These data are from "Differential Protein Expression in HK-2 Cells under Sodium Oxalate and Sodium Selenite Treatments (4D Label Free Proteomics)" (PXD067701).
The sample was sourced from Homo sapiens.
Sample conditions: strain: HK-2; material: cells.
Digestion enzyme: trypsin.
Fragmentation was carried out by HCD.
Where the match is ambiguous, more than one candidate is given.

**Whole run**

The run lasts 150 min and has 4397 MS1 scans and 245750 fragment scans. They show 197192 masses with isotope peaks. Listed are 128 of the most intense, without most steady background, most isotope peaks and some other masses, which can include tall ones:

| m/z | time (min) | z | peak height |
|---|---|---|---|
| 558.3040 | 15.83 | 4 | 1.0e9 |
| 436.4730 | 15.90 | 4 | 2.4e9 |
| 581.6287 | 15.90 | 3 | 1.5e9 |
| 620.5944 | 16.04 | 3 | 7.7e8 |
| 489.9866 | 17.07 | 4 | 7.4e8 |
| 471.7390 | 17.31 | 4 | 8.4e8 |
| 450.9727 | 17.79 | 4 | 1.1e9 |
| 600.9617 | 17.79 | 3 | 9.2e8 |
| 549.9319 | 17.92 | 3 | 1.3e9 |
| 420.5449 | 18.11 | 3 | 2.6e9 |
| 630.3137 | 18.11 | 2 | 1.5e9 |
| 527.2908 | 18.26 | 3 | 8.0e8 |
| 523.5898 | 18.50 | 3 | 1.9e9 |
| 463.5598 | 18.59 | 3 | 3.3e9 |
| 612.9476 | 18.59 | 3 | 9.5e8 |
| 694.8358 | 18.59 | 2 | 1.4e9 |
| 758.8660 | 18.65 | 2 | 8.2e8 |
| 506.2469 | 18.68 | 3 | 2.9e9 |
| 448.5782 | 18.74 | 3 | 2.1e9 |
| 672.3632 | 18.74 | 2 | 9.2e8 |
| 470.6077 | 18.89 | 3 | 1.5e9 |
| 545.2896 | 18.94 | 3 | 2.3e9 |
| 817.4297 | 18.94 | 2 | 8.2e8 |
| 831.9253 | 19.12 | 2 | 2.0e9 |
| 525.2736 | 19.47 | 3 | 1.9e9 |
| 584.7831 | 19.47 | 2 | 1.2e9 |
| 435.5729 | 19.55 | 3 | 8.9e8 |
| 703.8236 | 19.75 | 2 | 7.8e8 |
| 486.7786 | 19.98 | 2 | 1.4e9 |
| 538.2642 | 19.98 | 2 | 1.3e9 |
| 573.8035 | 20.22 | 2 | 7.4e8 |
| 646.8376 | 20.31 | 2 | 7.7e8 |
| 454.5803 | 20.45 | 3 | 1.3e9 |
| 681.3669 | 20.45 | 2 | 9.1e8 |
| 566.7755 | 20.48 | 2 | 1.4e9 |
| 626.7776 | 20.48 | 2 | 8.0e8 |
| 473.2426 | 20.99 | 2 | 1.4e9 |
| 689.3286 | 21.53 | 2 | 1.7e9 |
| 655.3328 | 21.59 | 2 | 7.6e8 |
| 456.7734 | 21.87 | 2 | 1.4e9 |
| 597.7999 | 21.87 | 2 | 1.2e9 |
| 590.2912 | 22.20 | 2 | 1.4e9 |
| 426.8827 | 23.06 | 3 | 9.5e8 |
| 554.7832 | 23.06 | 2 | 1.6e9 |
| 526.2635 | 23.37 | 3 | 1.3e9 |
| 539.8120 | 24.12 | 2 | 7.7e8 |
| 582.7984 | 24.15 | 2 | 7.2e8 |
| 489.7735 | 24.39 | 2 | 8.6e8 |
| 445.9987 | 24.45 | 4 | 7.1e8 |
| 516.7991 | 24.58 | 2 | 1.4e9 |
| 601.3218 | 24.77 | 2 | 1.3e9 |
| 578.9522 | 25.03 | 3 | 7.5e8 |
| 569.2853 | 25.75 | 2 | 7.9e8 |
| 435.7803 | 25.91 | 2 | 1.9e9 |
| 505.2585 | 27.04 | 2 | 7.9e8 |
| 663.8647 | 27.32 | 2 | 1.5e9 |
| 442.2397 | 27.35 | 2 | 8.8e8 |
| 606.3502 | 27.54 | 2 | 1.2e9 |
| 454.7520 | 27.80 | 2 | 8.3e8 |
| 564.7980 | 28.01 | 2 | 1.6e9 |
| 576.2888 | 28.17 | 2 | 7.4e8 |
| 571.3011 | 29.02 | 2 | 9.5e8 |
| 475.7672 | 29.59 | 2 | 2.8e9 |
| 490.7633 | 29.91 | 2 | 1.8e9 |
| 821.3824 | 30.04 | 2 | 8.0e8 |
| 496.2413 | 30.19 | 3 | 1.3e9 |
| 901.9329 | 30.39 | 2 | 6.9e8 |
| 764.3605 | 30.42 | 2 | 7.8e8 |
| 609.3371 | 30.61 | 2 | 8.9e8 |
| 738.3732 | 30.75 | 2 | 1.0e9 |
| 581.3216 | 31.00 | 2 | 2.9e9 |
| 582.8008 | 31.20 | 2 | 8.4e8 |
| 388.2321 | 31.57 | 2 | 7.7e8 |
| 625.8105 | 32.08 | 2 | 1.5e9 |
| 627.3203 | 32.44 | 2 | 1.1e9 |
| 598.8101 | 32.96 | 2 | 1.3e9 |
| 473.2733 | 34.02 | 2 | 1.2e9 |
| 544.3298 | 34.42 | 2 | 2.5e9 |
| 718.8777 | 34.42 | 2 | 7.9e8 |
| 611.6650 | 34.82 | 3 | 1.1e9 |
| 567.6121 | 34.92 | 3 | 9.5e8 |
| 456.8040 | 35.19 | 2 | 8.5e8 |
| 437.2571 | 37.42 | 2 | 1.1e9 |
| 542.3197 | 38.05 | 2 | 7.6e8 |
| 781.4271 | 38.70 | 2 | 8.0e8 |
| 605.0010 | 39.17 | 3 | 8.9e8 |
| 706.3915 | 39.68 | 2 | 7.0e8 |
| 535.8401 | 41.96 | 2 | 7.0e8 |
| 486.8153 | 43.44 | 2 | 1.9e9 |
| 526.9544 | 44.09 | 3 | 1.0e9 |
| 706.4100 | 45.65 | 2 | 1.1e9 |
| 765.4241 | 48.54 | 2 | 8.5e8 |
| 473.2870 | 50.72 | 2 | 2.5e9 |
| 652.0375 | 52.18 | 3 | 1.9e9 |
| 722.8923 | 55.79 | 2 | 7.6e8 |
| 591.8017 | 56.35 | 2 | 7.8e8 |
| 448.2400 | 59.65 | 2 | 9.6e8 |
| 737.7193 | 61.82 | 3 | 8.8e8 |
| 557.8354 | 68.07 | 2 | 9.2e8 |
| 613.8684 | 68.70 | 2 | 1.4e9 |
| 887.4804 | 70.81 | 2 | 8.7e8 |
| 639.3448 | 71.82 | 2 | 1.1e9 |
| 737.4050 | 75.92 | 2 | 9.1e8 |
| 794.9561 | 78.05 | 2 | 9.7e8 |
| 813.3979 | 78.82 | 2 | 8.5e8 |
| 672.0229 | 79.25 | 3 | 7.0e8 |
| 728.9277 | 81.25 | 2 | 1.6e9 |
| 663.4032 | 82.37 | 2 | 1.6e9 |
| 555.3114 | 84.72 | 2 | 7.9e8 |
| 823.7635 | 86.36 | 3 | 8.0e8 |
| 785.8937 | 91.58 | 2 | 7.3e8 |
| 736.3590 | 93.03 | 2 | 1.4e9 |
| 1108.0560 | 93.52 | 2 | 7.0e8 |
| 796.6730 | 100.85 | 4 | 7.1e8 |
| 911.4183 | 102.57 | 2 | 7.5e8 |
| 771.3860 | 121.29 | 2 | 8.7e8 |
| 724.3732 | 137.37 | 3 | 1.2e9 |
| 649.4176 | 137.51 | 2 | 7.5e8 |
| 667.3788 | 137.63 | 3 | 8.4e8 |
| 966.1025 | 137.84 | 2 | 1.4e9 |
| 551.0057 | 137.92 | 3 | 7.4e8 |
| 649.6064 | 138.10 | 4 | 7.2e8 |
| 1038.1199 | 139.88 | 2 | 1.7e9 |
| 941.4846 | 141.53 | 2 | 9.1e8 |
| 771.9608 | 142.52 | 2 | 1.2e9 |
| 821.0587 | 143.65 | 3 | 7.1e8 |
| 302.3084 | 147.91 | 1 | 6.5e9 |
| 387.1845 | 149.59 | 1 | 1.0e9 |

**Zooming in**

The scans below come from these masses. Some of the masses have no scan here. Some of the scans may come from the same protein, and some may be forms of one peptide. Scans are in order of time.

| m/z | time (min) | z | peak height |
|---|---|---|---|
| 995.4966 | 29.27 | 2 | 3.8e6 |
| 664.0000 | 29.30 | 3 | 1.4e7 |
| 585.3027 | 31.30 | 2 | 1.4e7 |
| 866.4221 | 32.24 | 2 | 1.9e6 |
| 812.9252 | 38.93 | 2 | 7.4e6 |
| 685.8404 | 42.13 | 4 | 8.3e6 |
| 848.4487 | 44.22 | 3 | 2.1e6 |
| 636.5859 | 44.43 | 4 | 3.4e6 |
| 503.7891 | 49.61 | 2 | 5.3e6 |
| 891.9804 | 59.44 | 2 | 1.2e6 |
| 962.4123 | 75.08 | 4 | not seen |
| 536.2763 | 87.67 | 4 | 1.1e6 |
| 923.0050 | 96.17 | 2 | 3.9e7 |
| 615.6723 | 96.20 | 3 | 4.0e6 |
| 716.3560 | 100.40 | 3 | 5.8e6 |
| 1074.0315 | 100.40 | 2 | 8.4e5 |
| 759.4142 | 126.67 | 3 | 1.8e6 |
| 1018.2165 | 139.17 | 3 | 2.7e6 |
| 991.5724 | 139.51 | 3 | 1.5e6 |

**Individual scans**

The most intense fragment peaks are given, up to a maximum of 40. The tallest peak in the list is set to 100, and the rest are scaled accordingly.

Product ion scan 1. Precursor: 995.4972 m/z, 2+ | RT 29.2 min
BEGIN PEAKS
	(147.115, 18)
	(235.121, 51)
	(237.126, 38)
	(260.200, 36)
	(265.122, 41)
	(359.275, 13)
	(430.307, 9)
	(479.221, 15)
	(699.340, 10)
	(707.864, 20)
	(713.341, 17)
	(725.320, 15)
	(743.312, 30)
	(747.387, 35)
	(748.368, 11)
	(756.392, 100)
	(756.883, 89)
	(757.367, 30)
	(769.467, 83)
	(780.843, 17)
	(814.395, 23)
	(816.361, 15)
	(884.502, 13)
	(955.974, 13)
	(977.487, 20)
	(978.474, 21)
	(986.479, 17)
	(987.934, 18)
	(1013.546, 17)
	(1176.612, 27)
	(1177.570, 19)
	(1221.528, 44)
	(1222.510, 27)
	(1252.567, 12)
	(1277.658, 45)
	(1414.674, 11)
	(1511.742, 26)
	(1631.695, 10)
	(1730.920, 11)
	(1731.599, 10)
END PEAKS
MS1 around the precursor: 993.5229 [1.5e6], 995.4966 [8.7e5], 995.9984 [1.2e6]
Interpretation: TYVDPHTYEDPNQAVLK (99%)
From: Ephrin type-A receptor 2 (EPHA2, P29317)
Ions assigned:
mz,ion
147.115,y1+
235.121,internal PH
237.126,a2+
260.200,y2+
265.122,b2+
359.275,y3+
430.307,y4+
479.221,b4+
699.340,y12-NH3++
707.864,y12++
713.341,b6+
743.312,internal PHTYED
747.387,y13-H2O++
756.392,y13++
769.467,y7+
780.843,b13++
814.395,b7+
816.361,b14++
884.502,y8+
986.479,parent-H2O++
1013.546,y9+
1176.612,y10+
1221.528,b10+
1277.658,y11+
1511.742,y13+
1631.695,b14+

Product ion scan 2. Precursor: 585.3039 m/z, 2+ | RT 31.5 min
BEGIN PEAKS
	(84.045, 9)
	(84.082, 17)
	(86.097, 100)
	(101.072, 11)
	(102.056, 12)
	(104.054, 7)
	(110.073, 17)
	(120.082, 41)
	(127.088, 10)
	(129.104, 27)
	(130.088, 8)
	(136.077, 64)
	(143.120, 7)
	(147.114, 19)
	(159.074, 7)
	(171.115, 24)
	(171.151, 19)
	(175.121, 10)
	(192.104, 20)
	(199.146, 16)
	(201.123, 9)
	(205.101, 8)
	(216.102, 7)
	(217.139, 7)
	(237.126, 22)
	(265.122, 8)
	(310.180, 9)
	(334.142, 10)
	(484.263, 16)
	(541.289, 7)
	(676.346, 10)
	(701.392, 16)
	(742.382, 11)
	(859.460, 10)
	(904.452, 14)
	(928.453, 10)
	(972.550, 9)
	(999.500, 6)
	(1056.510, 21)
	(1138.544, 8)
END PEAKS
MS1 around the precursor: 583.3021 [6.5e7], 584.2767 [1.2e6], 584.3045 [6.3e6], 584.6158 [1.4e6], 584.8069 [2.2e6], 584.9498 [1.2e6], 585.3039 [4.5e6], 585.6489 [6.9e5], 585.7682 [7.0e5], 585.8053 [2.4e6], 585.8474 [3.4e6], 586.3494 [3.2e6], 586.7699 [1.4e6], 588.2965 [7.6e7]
Interpretation: IGAGEFGEVYK (99%)
From: Ephrin type-A receptor 2 (EPHA2, P29317) (or a close relative)
Ions assigned:
mz,ion
84.045,E-H2O immonium
84.082,K-NH3 immonium
86.097,L/I immonium
102.056,E immonium
120.082,F immonium
129.104,y1-H2O+
130.088,y1-NH3+
136.077,Y immonium
143.120,a2+
147.114,y1+
171.115,b2+
205.101,internal FG
310.180,y2+
334.142,internal GEF
742.382,y6+
928.453,y8+
1056.510,y10+

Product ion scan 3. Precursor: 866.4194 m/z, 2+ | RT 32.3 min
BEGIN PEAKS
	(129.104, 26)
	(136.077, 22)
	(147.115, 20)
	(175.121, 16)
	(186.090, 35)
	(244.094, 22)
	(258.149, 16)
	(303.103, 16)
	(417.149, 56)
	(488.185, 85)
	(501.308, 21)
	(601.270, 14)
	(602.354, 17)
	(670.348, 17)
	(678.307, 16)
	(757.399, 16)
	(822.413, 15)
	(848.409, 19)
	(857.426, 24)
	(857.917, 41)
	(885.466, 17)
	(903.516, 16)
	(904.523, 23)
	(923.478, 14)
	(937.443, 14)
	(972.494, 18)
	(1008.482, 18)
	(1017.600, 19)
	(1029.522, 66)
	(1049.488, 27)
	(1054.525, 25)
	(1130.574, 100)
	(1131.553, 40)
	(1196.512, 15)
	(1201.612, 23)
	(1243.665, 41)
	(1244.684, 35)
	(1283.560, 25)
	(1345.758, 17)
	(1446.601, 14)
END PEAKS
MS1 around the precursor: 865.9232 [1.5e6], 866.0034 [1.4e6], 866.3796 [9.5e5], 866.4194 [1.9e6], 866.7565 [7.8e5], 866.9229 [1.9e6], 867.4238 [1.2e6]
Interpretation: YTEHFMAAGYTAIEK (75%)
From: Ephrin type-A receptor 2 (EPHA2, P29317), if the peptide is right
Ions assigned:
mz,ion
129.104,y1-H2O+
136.077,Y immonium
147.115,y1+
258.149,y2-H2O+
923.478,y9+
1054.525,y10+
1201.612,y11+

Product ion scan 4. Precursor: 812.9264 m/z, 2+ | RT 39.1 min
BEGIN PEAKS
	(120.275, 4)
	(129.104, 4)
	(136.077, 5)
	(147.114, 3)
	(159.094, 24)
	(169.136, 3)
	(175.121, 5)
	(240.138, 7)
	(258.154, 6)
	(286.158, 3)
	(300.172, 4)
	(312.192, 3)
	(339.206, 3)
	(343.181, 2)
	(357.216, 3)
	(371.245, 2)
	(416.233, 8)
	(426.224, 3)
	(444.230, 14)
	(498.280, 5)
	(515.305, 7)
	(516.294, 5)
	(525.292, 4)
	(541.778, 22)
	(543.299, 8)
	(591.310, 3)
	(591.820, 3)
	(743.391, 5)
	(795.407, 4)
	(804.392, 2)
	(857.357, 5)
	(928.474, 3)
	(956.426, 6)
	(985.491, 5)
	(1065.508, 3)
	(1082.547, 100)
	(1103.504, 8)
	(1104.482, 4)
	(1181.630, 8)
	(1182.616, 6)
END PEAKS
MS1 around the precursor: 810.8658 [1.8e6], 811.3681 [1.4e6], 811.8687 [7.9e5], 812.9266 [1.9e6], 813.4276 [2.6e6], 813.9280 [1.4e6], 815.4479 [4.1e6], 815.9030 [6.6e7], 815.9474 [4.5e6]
Interpretation: GSLWVPGGQGGSGNPVR (90%)
From: Antigen peptide transporter 1 (TAP1, Q03518)
Ions assigned:
mz,ion
159.094,W immonium
175.121,y1+
240.138,b3-H2O+
286.158,internal WV
300.172,internal LW
371.245,y3+
416.233,a4+
426.224,b4-H2O+
444.230,b4+
515.305,a5+
525.292,b5-H2O+
541.778,y12++
543.299,b5+
591.310,y13++
743.391,y8+
928.474,y10+
985.491,y11+
1082.547,y12+

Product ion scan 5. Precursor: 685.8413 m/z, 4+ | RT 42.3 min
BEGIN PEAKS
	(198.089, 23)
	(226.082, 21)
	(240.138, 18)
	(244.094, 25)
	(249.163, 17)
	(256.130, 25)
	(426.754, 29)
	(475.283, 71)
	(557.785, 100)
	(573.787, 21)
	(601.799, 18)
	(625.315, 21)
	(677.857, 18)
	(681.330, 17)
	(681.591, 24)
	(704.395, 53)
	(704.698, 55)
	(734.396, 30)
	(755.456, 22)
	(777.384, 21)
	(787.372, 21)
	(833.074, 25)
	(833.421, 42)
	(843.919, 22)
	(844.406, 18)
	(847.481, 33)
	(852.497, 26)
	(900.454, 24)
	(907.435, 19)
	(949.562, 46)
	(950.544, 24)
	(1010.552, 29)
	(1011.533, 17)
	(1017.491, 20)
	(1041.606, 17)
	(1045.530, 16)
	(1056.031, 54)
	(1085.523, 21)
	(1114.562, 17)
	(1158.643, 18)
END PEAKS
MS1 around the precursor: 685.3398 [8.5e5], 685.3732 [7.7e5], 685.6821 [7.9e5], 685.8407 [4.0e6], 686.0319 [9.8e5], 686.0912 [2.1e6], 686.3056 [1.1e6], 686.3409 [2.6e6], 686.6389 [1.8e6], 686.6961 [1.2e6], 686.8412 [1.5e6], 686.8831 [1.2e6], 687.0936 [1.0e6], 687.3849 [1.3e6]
Interpretation: QDPASMPC[+57.0215]TRPPSAPHYLTAVGMGAK (60%)
From: Ephrin type-A receptor 2 (EPHA2, P29317), if the peptide is right
Ions assigned:
mz,ion
226.082,b2-H2O+
244.094,b2+
256.130,internal PAS
681.330,parent-H2O++++
681.591,parent-NH3++++
734.396,y8+
833.074,y24+++
847.481,y9+
1010.552,y10+
1056.031,y20++

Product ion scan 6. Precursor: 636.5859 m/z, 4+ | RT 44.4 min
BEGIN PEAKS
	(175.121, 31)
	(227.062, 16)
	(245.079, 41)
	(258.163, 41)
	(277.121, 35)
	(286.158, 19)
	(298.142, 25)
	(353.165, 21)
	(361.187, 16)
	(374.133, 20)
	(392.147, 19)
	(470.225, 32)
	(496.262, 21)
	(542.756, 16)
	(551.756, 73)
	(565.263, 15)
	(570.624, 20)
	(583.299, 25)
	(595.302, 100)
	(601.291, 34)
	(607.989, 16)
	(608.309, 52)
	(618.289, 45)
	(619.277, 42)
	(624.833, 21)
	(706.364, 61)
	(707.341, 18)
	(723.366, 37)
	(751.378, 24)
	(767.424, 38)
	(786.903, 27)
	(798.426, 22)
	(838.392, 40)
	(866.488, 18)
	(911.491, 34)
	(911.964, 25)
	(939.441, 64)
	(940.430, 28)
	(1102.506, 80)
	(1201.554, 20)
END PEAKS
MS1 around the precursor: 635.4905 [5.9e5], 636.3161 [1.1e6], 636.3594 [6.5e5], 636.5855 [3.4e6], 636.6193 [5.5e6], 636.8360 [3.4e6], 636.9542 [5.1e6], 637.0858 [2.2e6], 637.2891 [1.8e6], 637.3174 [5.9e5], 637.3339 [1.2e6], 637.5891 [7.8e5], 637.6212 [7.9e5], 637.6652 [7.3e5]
Interpretation: LTAYTATPEAIYGTSHVAISPSHR (90%)
From: Leucine--tRNA ligase, mitochondrial (LARS2, Q15031)
Ions assigned:
mz,ion
175.121,y1+
496.262,y4+
583.299,y5+
607.989,y17+++
608.309,y23++++
624.833,y12++
706.364,y13++
767.424,y7+
798.426,y15++
866.488,y8+
Probable co-eluting peptide: EDFEWVYTDQPHADR, 3+, precursor 636.62. Ions: b2+ 245.079, y3+ 361.187, b3+ 392.147, y5+ 595.302, y6+ 723.366, y7+ 838.392, y8+ 939.441, y9+ 1102.506

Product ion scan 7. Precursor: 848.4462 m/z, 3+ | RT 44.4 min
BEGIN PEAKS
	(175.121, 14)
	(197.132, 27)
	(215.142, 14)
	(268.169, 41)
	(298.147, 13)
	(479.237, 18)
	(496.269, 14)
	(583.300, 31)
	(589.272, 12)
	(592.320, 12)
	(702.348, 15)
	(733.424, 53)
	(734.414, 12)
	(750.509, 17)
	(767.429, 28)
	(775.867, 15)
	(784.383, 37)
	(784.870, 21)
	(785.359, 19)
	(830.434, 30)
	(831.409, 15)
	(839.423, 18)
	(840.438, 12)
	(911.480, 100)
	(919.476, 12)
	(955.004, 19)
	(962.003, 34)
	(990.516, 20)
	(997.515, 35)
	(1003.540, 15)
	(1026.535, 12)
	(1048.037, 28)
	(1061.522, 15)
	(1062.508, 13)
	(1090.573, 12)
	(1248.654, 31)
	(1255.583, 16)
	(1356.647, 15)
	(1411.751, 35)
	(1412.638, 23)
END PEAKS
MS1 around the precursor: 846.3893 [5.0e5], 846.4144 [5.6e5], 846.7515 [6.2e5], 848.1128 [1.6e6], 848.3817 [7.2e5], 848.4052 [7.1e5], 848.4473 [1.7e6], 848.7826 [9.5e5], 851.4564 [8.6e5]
Same neutral mass as scan 6, at another charge and at about the same time. Recurring here: that scan's y1+, y4+, y5+ and y7+.
Interpretation: LTAYTATPEAIYGTSHVAISPSHR (99%)
From: Leucine--tRNA ligase, mitochondrial (LARS2, Q15031)
Ions assigned:
mz,ion
175.121,y1+
197.132,b2-H2O+
215.142,b2+
268.169,b3-H2O+
479.237,y4-NH3+
496.269,y4+
583.300,y5+
767.429,y7+
839.423,b16++
911.480,y17++
962.003,y18++
997.515,y19++
1003.540,y9+
1048.037,y20++
1090.573,y10+
1248.654,y12+

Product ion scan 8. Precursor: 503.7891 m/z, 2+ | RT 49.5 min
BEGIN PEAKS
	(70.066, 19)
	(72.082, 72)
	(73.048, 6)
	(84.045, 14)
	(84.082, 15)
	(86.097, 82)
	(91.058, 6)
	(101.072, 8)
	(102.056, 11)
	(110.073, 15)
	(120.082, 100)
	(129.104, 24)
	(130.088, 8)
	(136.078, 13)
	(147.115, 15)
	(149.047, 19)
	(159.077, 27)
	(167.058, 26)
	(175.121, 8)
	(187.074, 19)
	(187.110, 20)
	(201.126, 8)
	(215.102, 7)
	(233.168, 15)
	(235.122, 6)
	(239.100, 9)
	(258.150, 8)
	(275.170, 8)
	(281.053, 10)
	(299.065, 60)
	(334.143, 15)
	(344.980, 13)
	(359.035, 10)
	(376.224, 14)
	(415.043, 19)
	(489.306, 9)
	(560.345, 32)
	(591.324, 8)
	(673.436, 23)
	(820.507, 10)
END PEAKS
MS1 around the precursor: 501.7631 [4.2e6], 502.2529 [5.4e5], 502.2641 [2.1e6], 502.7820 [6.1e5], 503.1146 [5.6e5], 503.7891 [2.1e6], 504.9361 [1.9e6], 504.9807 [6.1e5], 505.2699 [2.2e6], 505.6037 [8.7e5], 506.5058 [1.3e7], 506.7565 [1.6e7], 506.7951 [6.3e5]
Interpretation: DAFLALTQK (99%)
From: Leucine--tRNA ligase, mitochondrial (LARS2, Q15031)
Ions assigned:
mz,ion
84.045,Q-NH3 immonium
84.082,K-NH3 immonium
86.097,L/I immonium
101.072,Q immonium
120.082,F immonium
129.104,y1-H2O+
130.088,y1-NH3+
147.115,y1+
159.077,a2+
187.074,b2+
258.150,y2-NH3+
275.170,y2+
334.143,b3+
376.224,y3+
489.306,y4+
560.345,y5+
673.436,y6+
820.507,y7+

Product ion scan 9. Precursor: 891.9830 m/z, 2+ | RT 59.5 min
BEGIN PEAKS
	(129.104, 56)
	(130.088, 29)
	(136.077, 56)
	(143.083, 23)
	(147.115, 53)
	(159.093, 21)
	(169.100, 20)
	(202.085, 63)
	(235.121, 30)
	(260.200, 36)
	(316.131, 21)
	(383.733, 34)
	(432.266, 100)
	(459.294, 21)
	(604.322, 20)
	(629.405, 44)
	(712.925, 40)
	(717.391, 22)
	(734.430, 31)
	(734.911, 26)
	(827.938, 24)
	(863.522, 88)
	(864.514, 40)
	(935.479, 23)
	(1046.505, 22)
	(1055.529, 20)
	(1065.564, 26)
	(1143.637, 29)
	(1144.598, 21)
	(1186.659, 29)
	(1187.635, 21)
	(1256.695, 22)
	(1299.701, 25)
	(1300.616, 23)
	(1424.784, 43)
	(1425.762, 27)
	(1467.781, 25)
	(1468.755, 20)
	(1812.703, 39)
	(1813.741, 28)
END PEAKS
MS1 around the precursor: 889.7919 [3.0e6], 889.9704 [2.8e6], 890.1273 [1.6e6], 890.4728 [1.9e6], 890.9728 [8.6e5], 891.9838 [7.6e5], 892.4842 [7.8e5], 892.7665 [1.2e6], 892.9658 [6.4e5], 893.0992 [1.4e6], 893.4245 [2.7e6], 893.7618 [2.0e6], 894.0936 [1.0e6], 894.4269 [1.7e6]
Interpretation: no confident match

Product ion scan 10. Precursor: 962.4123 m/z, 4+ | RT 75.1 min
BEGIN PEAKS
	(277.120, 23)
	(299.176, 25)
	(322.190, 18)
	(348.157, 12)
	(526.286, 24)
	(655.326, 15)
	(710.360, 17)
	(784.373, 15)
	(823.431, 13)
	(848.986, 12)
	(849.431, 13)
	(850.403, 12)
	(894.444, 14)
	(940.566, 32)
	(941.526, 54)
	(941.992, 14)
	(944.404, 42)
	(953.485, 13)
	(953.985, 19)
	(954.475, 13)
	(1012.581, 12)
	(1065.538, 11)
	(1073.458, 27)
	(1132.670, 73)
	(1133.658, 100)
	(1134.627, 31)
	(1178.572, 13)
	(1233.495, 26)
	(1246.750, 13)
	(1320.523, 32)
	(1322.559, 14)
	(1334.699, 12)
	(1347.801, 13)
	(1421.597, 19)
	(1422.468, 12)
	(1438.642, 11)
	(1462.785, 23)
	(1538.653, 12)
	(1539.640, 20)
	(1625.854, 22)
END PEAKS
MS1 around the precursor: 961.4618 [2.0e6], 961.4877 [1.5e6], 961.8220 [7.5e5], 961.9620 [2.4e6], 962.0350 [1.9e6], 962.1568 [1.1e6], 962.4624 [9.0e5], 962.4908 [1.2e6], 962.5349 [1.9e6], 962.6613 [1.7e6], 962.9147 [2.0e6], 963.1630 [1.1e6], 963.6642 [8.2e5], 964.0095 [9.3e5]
Interpretation: FEASESPC[+57.0215]LEC[+57.0215]PEHTLPSPEGATSC[+57.0215]EC[+57.0215]EEGFFR (90%)
From: Ephrin type-A receptor 2 (EPHA2, P29317)
Ions assigned:
mz,ion
277.120,b2+
322.190,y2+
348.157,b3+
526.286,y4+
655.326,y5+
784.373,y6+
944.404,y7+
1073.458,y8+
1233.495,y9+
1320.523,y10+

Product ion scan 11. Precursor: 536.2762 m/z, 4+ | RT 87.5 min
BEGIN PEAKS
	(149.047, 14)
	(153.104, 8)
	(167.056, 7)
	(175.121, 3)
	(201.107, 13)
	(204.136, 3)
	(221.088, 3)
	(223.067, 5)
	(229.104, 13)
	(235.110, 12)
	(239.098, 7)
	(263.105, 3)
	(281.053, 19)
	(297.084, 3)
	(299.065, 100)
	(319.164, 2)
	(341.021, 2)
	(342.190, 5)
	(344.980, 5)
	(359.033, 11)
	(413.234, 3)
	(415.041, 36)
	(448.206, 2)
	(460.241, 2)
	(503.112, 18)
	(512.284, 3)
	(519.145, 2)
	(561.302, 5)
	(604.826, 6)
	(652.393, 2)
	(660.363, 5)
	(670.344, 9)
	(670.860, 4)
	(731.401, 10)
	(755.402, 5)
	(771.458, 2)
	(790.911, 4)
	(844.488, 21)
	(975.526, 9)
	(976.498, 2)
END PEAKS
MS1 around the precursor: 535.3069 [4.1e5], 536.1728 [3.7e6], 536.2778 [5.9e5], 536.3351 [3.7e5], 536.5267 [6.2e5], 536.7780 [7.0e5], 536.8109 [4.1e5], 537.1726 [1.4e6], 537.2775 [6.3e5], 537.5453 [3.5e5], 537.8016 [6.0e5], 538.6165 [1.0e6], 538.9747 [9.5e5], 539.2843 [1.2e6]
Interpretation: DFLGEAGIMGQFSHHNIIR (90%)
From: Ephrin type-A receptor 2 (EPHA2, P29317)
Ions assigned:
mz,ion
175.121,y1+
235.110,a2+
263.105,b2+
512.284,y8++
604.826,y10++
652.393,y5+
670.344,y11++
755.402,y13++
790.911,y14++

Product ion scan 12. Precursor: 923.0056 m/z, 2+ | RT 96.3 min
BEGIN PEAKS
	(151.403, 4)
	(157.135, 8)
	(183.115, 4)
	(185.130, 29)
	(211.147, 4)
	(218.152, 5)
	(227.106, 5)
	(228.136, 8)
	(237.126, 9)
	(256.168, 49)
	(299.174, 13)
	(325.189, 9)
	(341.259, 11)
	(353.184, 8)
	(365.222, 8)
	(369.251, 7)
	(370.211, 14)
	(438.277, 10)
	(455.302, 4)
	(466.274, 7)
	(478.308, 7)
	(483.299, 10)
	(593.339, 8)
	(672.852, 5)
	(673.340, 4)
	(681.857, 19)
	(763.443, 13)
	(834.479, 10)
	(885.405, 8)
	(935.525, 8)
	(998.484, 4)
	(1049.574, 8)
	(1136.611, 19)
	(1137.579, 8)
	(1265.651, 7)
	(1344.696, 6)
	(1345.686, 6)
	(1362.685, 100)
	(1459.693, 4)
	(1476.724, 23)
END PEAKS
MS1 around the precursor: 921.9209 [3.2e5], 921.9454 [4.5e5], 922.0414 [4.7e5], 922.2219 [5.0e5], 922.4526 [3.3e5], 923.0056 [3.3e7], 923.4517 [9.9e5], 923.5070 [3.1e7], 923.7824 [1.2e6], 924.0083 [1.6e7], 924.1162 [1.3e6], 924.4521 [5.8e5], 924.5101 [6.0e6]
Interpretation: LAALNPESNTAGLDIFAK (99%)
From: Chloride intracellular channel protein 1 (CLIC1, O00299)
Ions assigned:
mz,ion
157.135,a2+
185.130,b2+
218.152,y2+
227.106,internal PE
228.136,internal LN
256.168,b3+
299.174,internal ALN
325.189,internal LNP
341.259,a4+
365.222,y3+
369.251,b4+
370.211,internal AALN
455.302,a5+
466.274,b5-NH3+
478.308,y4+
483.299,b5+
593.339,y5+
672.852,y13-H2O++
673.340,y13-NH3++
681.857,y13++
763.443,y7+
834.479,y8+
935.525,y9+
1049.574,y10+
1136.611,y11+
1265.651,y12+
1344.696,y13-H2O+
1345.686,y13-NH3+

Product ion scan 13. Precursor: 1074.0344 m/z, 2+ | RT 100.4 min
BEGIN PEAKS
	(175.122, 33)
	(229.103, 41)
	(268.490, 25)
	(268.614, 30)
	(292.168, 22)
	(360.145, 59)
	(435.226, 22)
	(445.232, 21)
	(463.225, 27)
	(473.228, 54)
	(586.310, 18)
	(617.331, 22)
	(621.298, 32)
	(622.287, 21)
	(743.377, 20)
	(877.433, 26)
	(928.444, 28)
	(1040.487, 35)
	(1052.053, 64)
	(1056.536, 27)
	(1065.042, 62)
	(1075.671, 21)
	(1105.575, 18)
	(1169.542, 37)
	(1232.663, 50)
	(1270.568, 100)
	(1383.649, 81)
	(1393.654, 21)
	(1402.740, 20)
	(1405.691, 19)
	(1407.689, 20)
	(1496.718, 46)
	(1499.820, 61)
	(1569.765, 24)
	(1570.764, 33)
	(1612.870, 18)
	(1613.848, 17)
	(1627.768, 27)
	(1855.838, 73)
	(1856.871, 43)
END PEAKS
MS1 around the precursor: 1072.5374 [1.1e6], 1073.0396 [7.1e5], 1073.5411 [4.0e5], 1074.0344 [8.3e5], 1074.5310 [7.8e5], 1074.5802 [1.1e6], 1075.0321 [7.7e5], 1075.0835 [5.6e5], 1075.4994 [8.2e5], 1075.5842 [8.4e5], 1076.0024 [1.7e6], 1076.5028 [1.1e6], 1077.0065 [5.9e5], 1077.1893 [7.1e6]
Interpretation: YKPMMIITEYMENGALDK (90%)
From: Ephrin type-A receptor 2 (EPHA2, P29317)
Ions assigned:
mz,ion
292.168,b2+
360.145,internal PMM
473.228,internal PMMI
586.310,internal PMMII
617.331,y6+
928.444,y16++
1040.487,y9+
1270.568,y11+
1383.649,y12+
1496.718,y13+
1627.768,y14+
1855.838,y16+

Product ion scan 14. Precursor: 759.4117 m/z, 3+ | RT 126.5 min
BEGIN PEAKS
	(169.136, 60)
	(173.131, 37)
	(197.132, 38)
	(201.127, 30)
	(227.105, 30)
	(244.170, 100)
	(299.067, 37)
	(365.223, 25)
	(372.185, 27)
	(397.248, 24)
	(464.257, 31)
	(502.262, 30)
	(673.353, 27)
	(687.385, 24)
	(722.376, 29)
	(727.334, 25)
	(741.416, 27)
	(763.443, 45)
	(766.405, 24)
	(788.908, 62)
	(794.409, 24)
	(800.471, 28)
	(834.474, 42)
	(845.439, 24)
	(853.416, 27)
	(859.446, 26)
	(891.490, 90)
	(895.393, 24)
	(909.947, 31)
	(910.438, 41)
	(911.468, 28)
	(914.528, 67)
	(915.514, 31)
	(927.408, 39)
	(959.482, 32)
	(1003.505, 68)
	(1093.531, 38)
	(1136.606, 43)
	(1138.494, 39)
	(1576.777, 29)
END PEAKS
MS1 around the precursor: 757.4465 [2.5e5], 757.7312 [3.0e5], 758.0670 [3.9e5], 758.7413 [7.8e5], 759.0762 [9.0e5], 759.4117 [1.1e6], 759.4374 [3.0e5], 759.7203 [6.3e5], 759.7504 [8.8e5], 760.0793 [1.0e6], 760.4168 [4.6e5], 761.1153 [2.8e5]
Interpretation: YPK[+43.0058]LAALNPESNTAGLDIFAK (25%); alternatively [+43.0058]-YPKLAALNPESNTAGLDIFAK (10%)
The doubt is over which residue is modified.
From: Chloride intracellular channel protein 1 (CLIC1, O00299), if the peptide is right
Ions assigned (top candidate):
mz,ion
201.127,y2-NH3+
365.223,y3+
673.353,y13-NH3++
687.385,b6+
763.443,y7+
800.471,b7+
834.474,y8+
914.528,b8+
1136.606,y11+

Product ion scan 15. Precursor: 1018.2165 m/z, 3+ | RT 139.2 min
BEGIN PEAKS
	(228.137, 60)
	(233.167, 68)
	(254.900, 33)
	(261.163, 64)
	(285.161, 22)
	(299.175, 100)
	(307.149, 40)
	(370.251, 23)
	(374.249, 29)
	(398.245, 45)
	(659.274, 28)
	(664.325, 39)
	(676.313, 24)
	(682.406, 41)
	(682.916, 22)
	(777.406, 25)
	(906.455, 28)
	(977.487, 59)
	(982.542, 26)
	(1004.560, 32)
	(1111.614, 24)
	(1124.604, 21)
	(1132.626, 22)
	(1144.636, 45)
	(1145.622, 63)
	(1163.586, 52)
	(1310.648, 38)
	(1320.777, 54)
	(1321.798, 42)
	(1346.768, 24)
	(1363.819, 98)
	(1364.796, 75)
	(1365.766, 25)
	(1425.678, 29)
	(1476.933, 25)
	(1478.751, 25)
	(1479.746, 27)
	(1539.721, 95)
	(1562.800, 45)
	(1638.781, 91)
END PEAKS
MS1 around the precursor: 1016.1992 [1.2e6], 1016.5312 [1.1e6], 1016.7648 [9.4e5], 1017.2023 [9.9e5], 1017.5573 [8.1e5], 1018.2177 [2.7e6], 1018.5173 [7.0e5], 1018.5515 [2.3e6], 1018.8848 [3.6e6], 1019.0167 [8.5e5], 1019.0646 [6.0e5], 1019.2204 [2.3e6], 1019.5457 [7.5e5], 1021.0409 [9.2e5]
Interpretation: FLDGNELTLADC[+57.0215]NLLPK[+43.0058]LHIVQVVC[+57.0215]K (40%)
From: Chloride intracellular channel protein 1 (CLIC1, O00299), if the peptide is right
Ions assigned:
mz,ion
233.167,a2+
261.163,b2+
307.149,y2+
659.274,b6-NH3+
676.313,b6+
682.406,y11++
1132.626,y19++
1346.768,y11-NH3+
1363.819,y11+

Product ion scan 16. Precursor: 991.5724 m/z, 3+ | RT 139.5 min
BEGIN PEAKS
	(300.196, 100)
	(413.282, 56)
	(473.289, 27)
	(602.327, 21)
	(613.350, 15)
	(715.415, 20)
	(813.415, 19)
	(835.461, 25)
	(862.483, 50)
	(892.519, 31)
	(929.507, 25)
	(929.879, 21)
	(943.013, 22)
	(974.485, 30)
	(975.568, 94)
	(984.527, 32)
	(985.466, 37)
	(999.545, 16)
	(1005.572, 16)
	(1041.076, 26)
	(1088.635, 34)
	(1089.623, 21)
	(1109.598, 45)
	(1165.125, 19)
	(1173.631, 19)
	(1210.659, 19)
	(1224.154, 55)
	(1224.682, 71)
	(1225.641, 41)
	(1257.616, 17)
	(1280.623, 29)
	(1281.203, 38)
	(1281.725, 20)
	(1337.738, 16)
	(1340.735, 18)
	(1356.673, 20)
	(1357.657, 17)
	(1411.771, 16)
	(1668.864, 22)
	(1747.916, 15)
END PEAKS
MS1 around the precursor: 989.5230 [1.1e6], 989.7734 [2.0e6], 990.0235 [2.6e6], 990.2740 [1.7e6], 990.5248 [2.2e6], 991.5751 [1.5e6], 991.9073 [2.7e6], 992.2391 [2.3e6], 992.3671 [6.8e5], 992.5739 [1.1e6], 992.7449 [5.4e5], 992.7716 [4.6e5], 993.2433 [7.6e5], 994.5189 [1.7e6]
Interpretation: SVLLITQHLSLVEQADHILFLEGGAIR (99%)
From: Antigen peptide transporter 1 (TAP1, Q03518)
Ions assigned:
mz,ion
300.196,b3+
413.282,b4+
473.289,y5+
602.327,y6+
613.350,y11++
715.415,y7+
862.483,y8+
892.519,b8+
943.013,b17++
975.568,y9+
984.527,y18++
999.545,b18++
1041.076,y19++
1088.635,y10+
1109.598,y20++
1165.125,y21-NH3++
1173.631,y21++
1224.154,y22++
1340.735,y12+
1411.771,y13+
1668.864,y15+

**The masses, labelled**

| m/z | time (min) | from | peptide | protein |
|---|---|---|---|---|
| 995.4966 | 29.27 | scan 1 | TYVDPHTYEDPNQAVLK | EPHA2 |
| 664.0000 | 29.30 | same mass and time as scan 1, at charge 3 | TYVDPHTYEDPNQAVLK | EPHA2 |
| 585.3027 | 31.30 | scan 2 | IGAGEFGEVYK | EPHA2 (or a close relative) |
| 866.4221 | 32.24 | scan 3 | YTEHFMAAGYTAIEK (uncertain) | EPHA2, if the peptide is right |
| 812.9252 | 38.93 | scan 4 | GSLWVPGGQGGSGNPVR | TAP1 |
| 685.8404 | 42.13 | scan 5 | QDPASMPC[+57.0215]TRPPSAPHYLTAVGMGAK (uncertain) | EPHA2, if the peptide is right |
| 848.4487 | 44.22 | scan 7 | LTAYTATPEAIYGTSHVAISPSHR | LARS2 |
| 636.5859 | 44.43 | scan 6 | LTAYTATPEAIYGTSHVAISPSHR | LARS2 |
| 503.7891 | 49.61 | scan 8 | DAFLALTQK | LARS2 |
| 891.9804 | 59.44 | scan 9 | unknown | - |
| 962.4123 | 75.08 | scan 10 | FEASESPC[+57.0215]LEC[+57.0215]PEHTLPSPEGATSC[+57.0215]EC[+57.0215]EEGFFR | EPHA2 |
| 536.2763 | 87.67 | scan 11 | DFLGEAGIMGQFSHHNIIR | EPHA2 |
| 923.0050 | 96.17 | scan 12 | LAALNPESNTAGLDIFAK | CLIC1 |
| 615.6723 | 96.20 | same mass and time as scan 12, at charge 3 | LAALNPESNTAGLDIFAK | CLIC1 |
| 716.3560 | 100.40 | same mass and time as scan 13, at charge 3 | YKPMMIITEYMENGALDK | EPHA2 |
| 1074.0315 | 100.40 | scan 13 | YKPMMIITEYMENGALDK | EPHA2 |
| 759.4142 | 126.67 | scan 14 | YPK[+43.0058]LAALNPESNTAGLDIFAK (only a guess) | CLIC1, if the peptide is right |
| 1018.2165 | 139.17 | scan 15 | FLDGNELTLADC[+57.0215]NLLPK[+43.0058]LHIVQVVC[+57.0215]K (only a guess) | CLIC1, if the peptide is right |
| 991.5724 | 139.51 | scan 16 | SVLLITQHLSLVEQADHILFLEGGAIR | TAP1 |

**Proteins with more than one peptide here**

- Scans 1, 2, 10, 11 and 13: 5 peptides of Ephrin type-A receptor 2 (EPHA2, P29317). These scans cover residues 283-315, 587-603, 619-629, 659-677 and 685-702 of its 976 residues. 1 of the peptides could also come from a close relative. Scans 3 and 5 may belong here too.
- Scans 4 and 16: 2 peptides of Antigen peptide transporter 1 (TAP1, Q03518). These scans cover residues 158-174 and 695-721 of its 748 residues.
- Scans 6, 7 and 8: 2 peptides of Leucine--tRNA ligase, mitochondrial (LARS2, Q15031). These scans cover residues 296-319 and 421-429 of its 903 residues.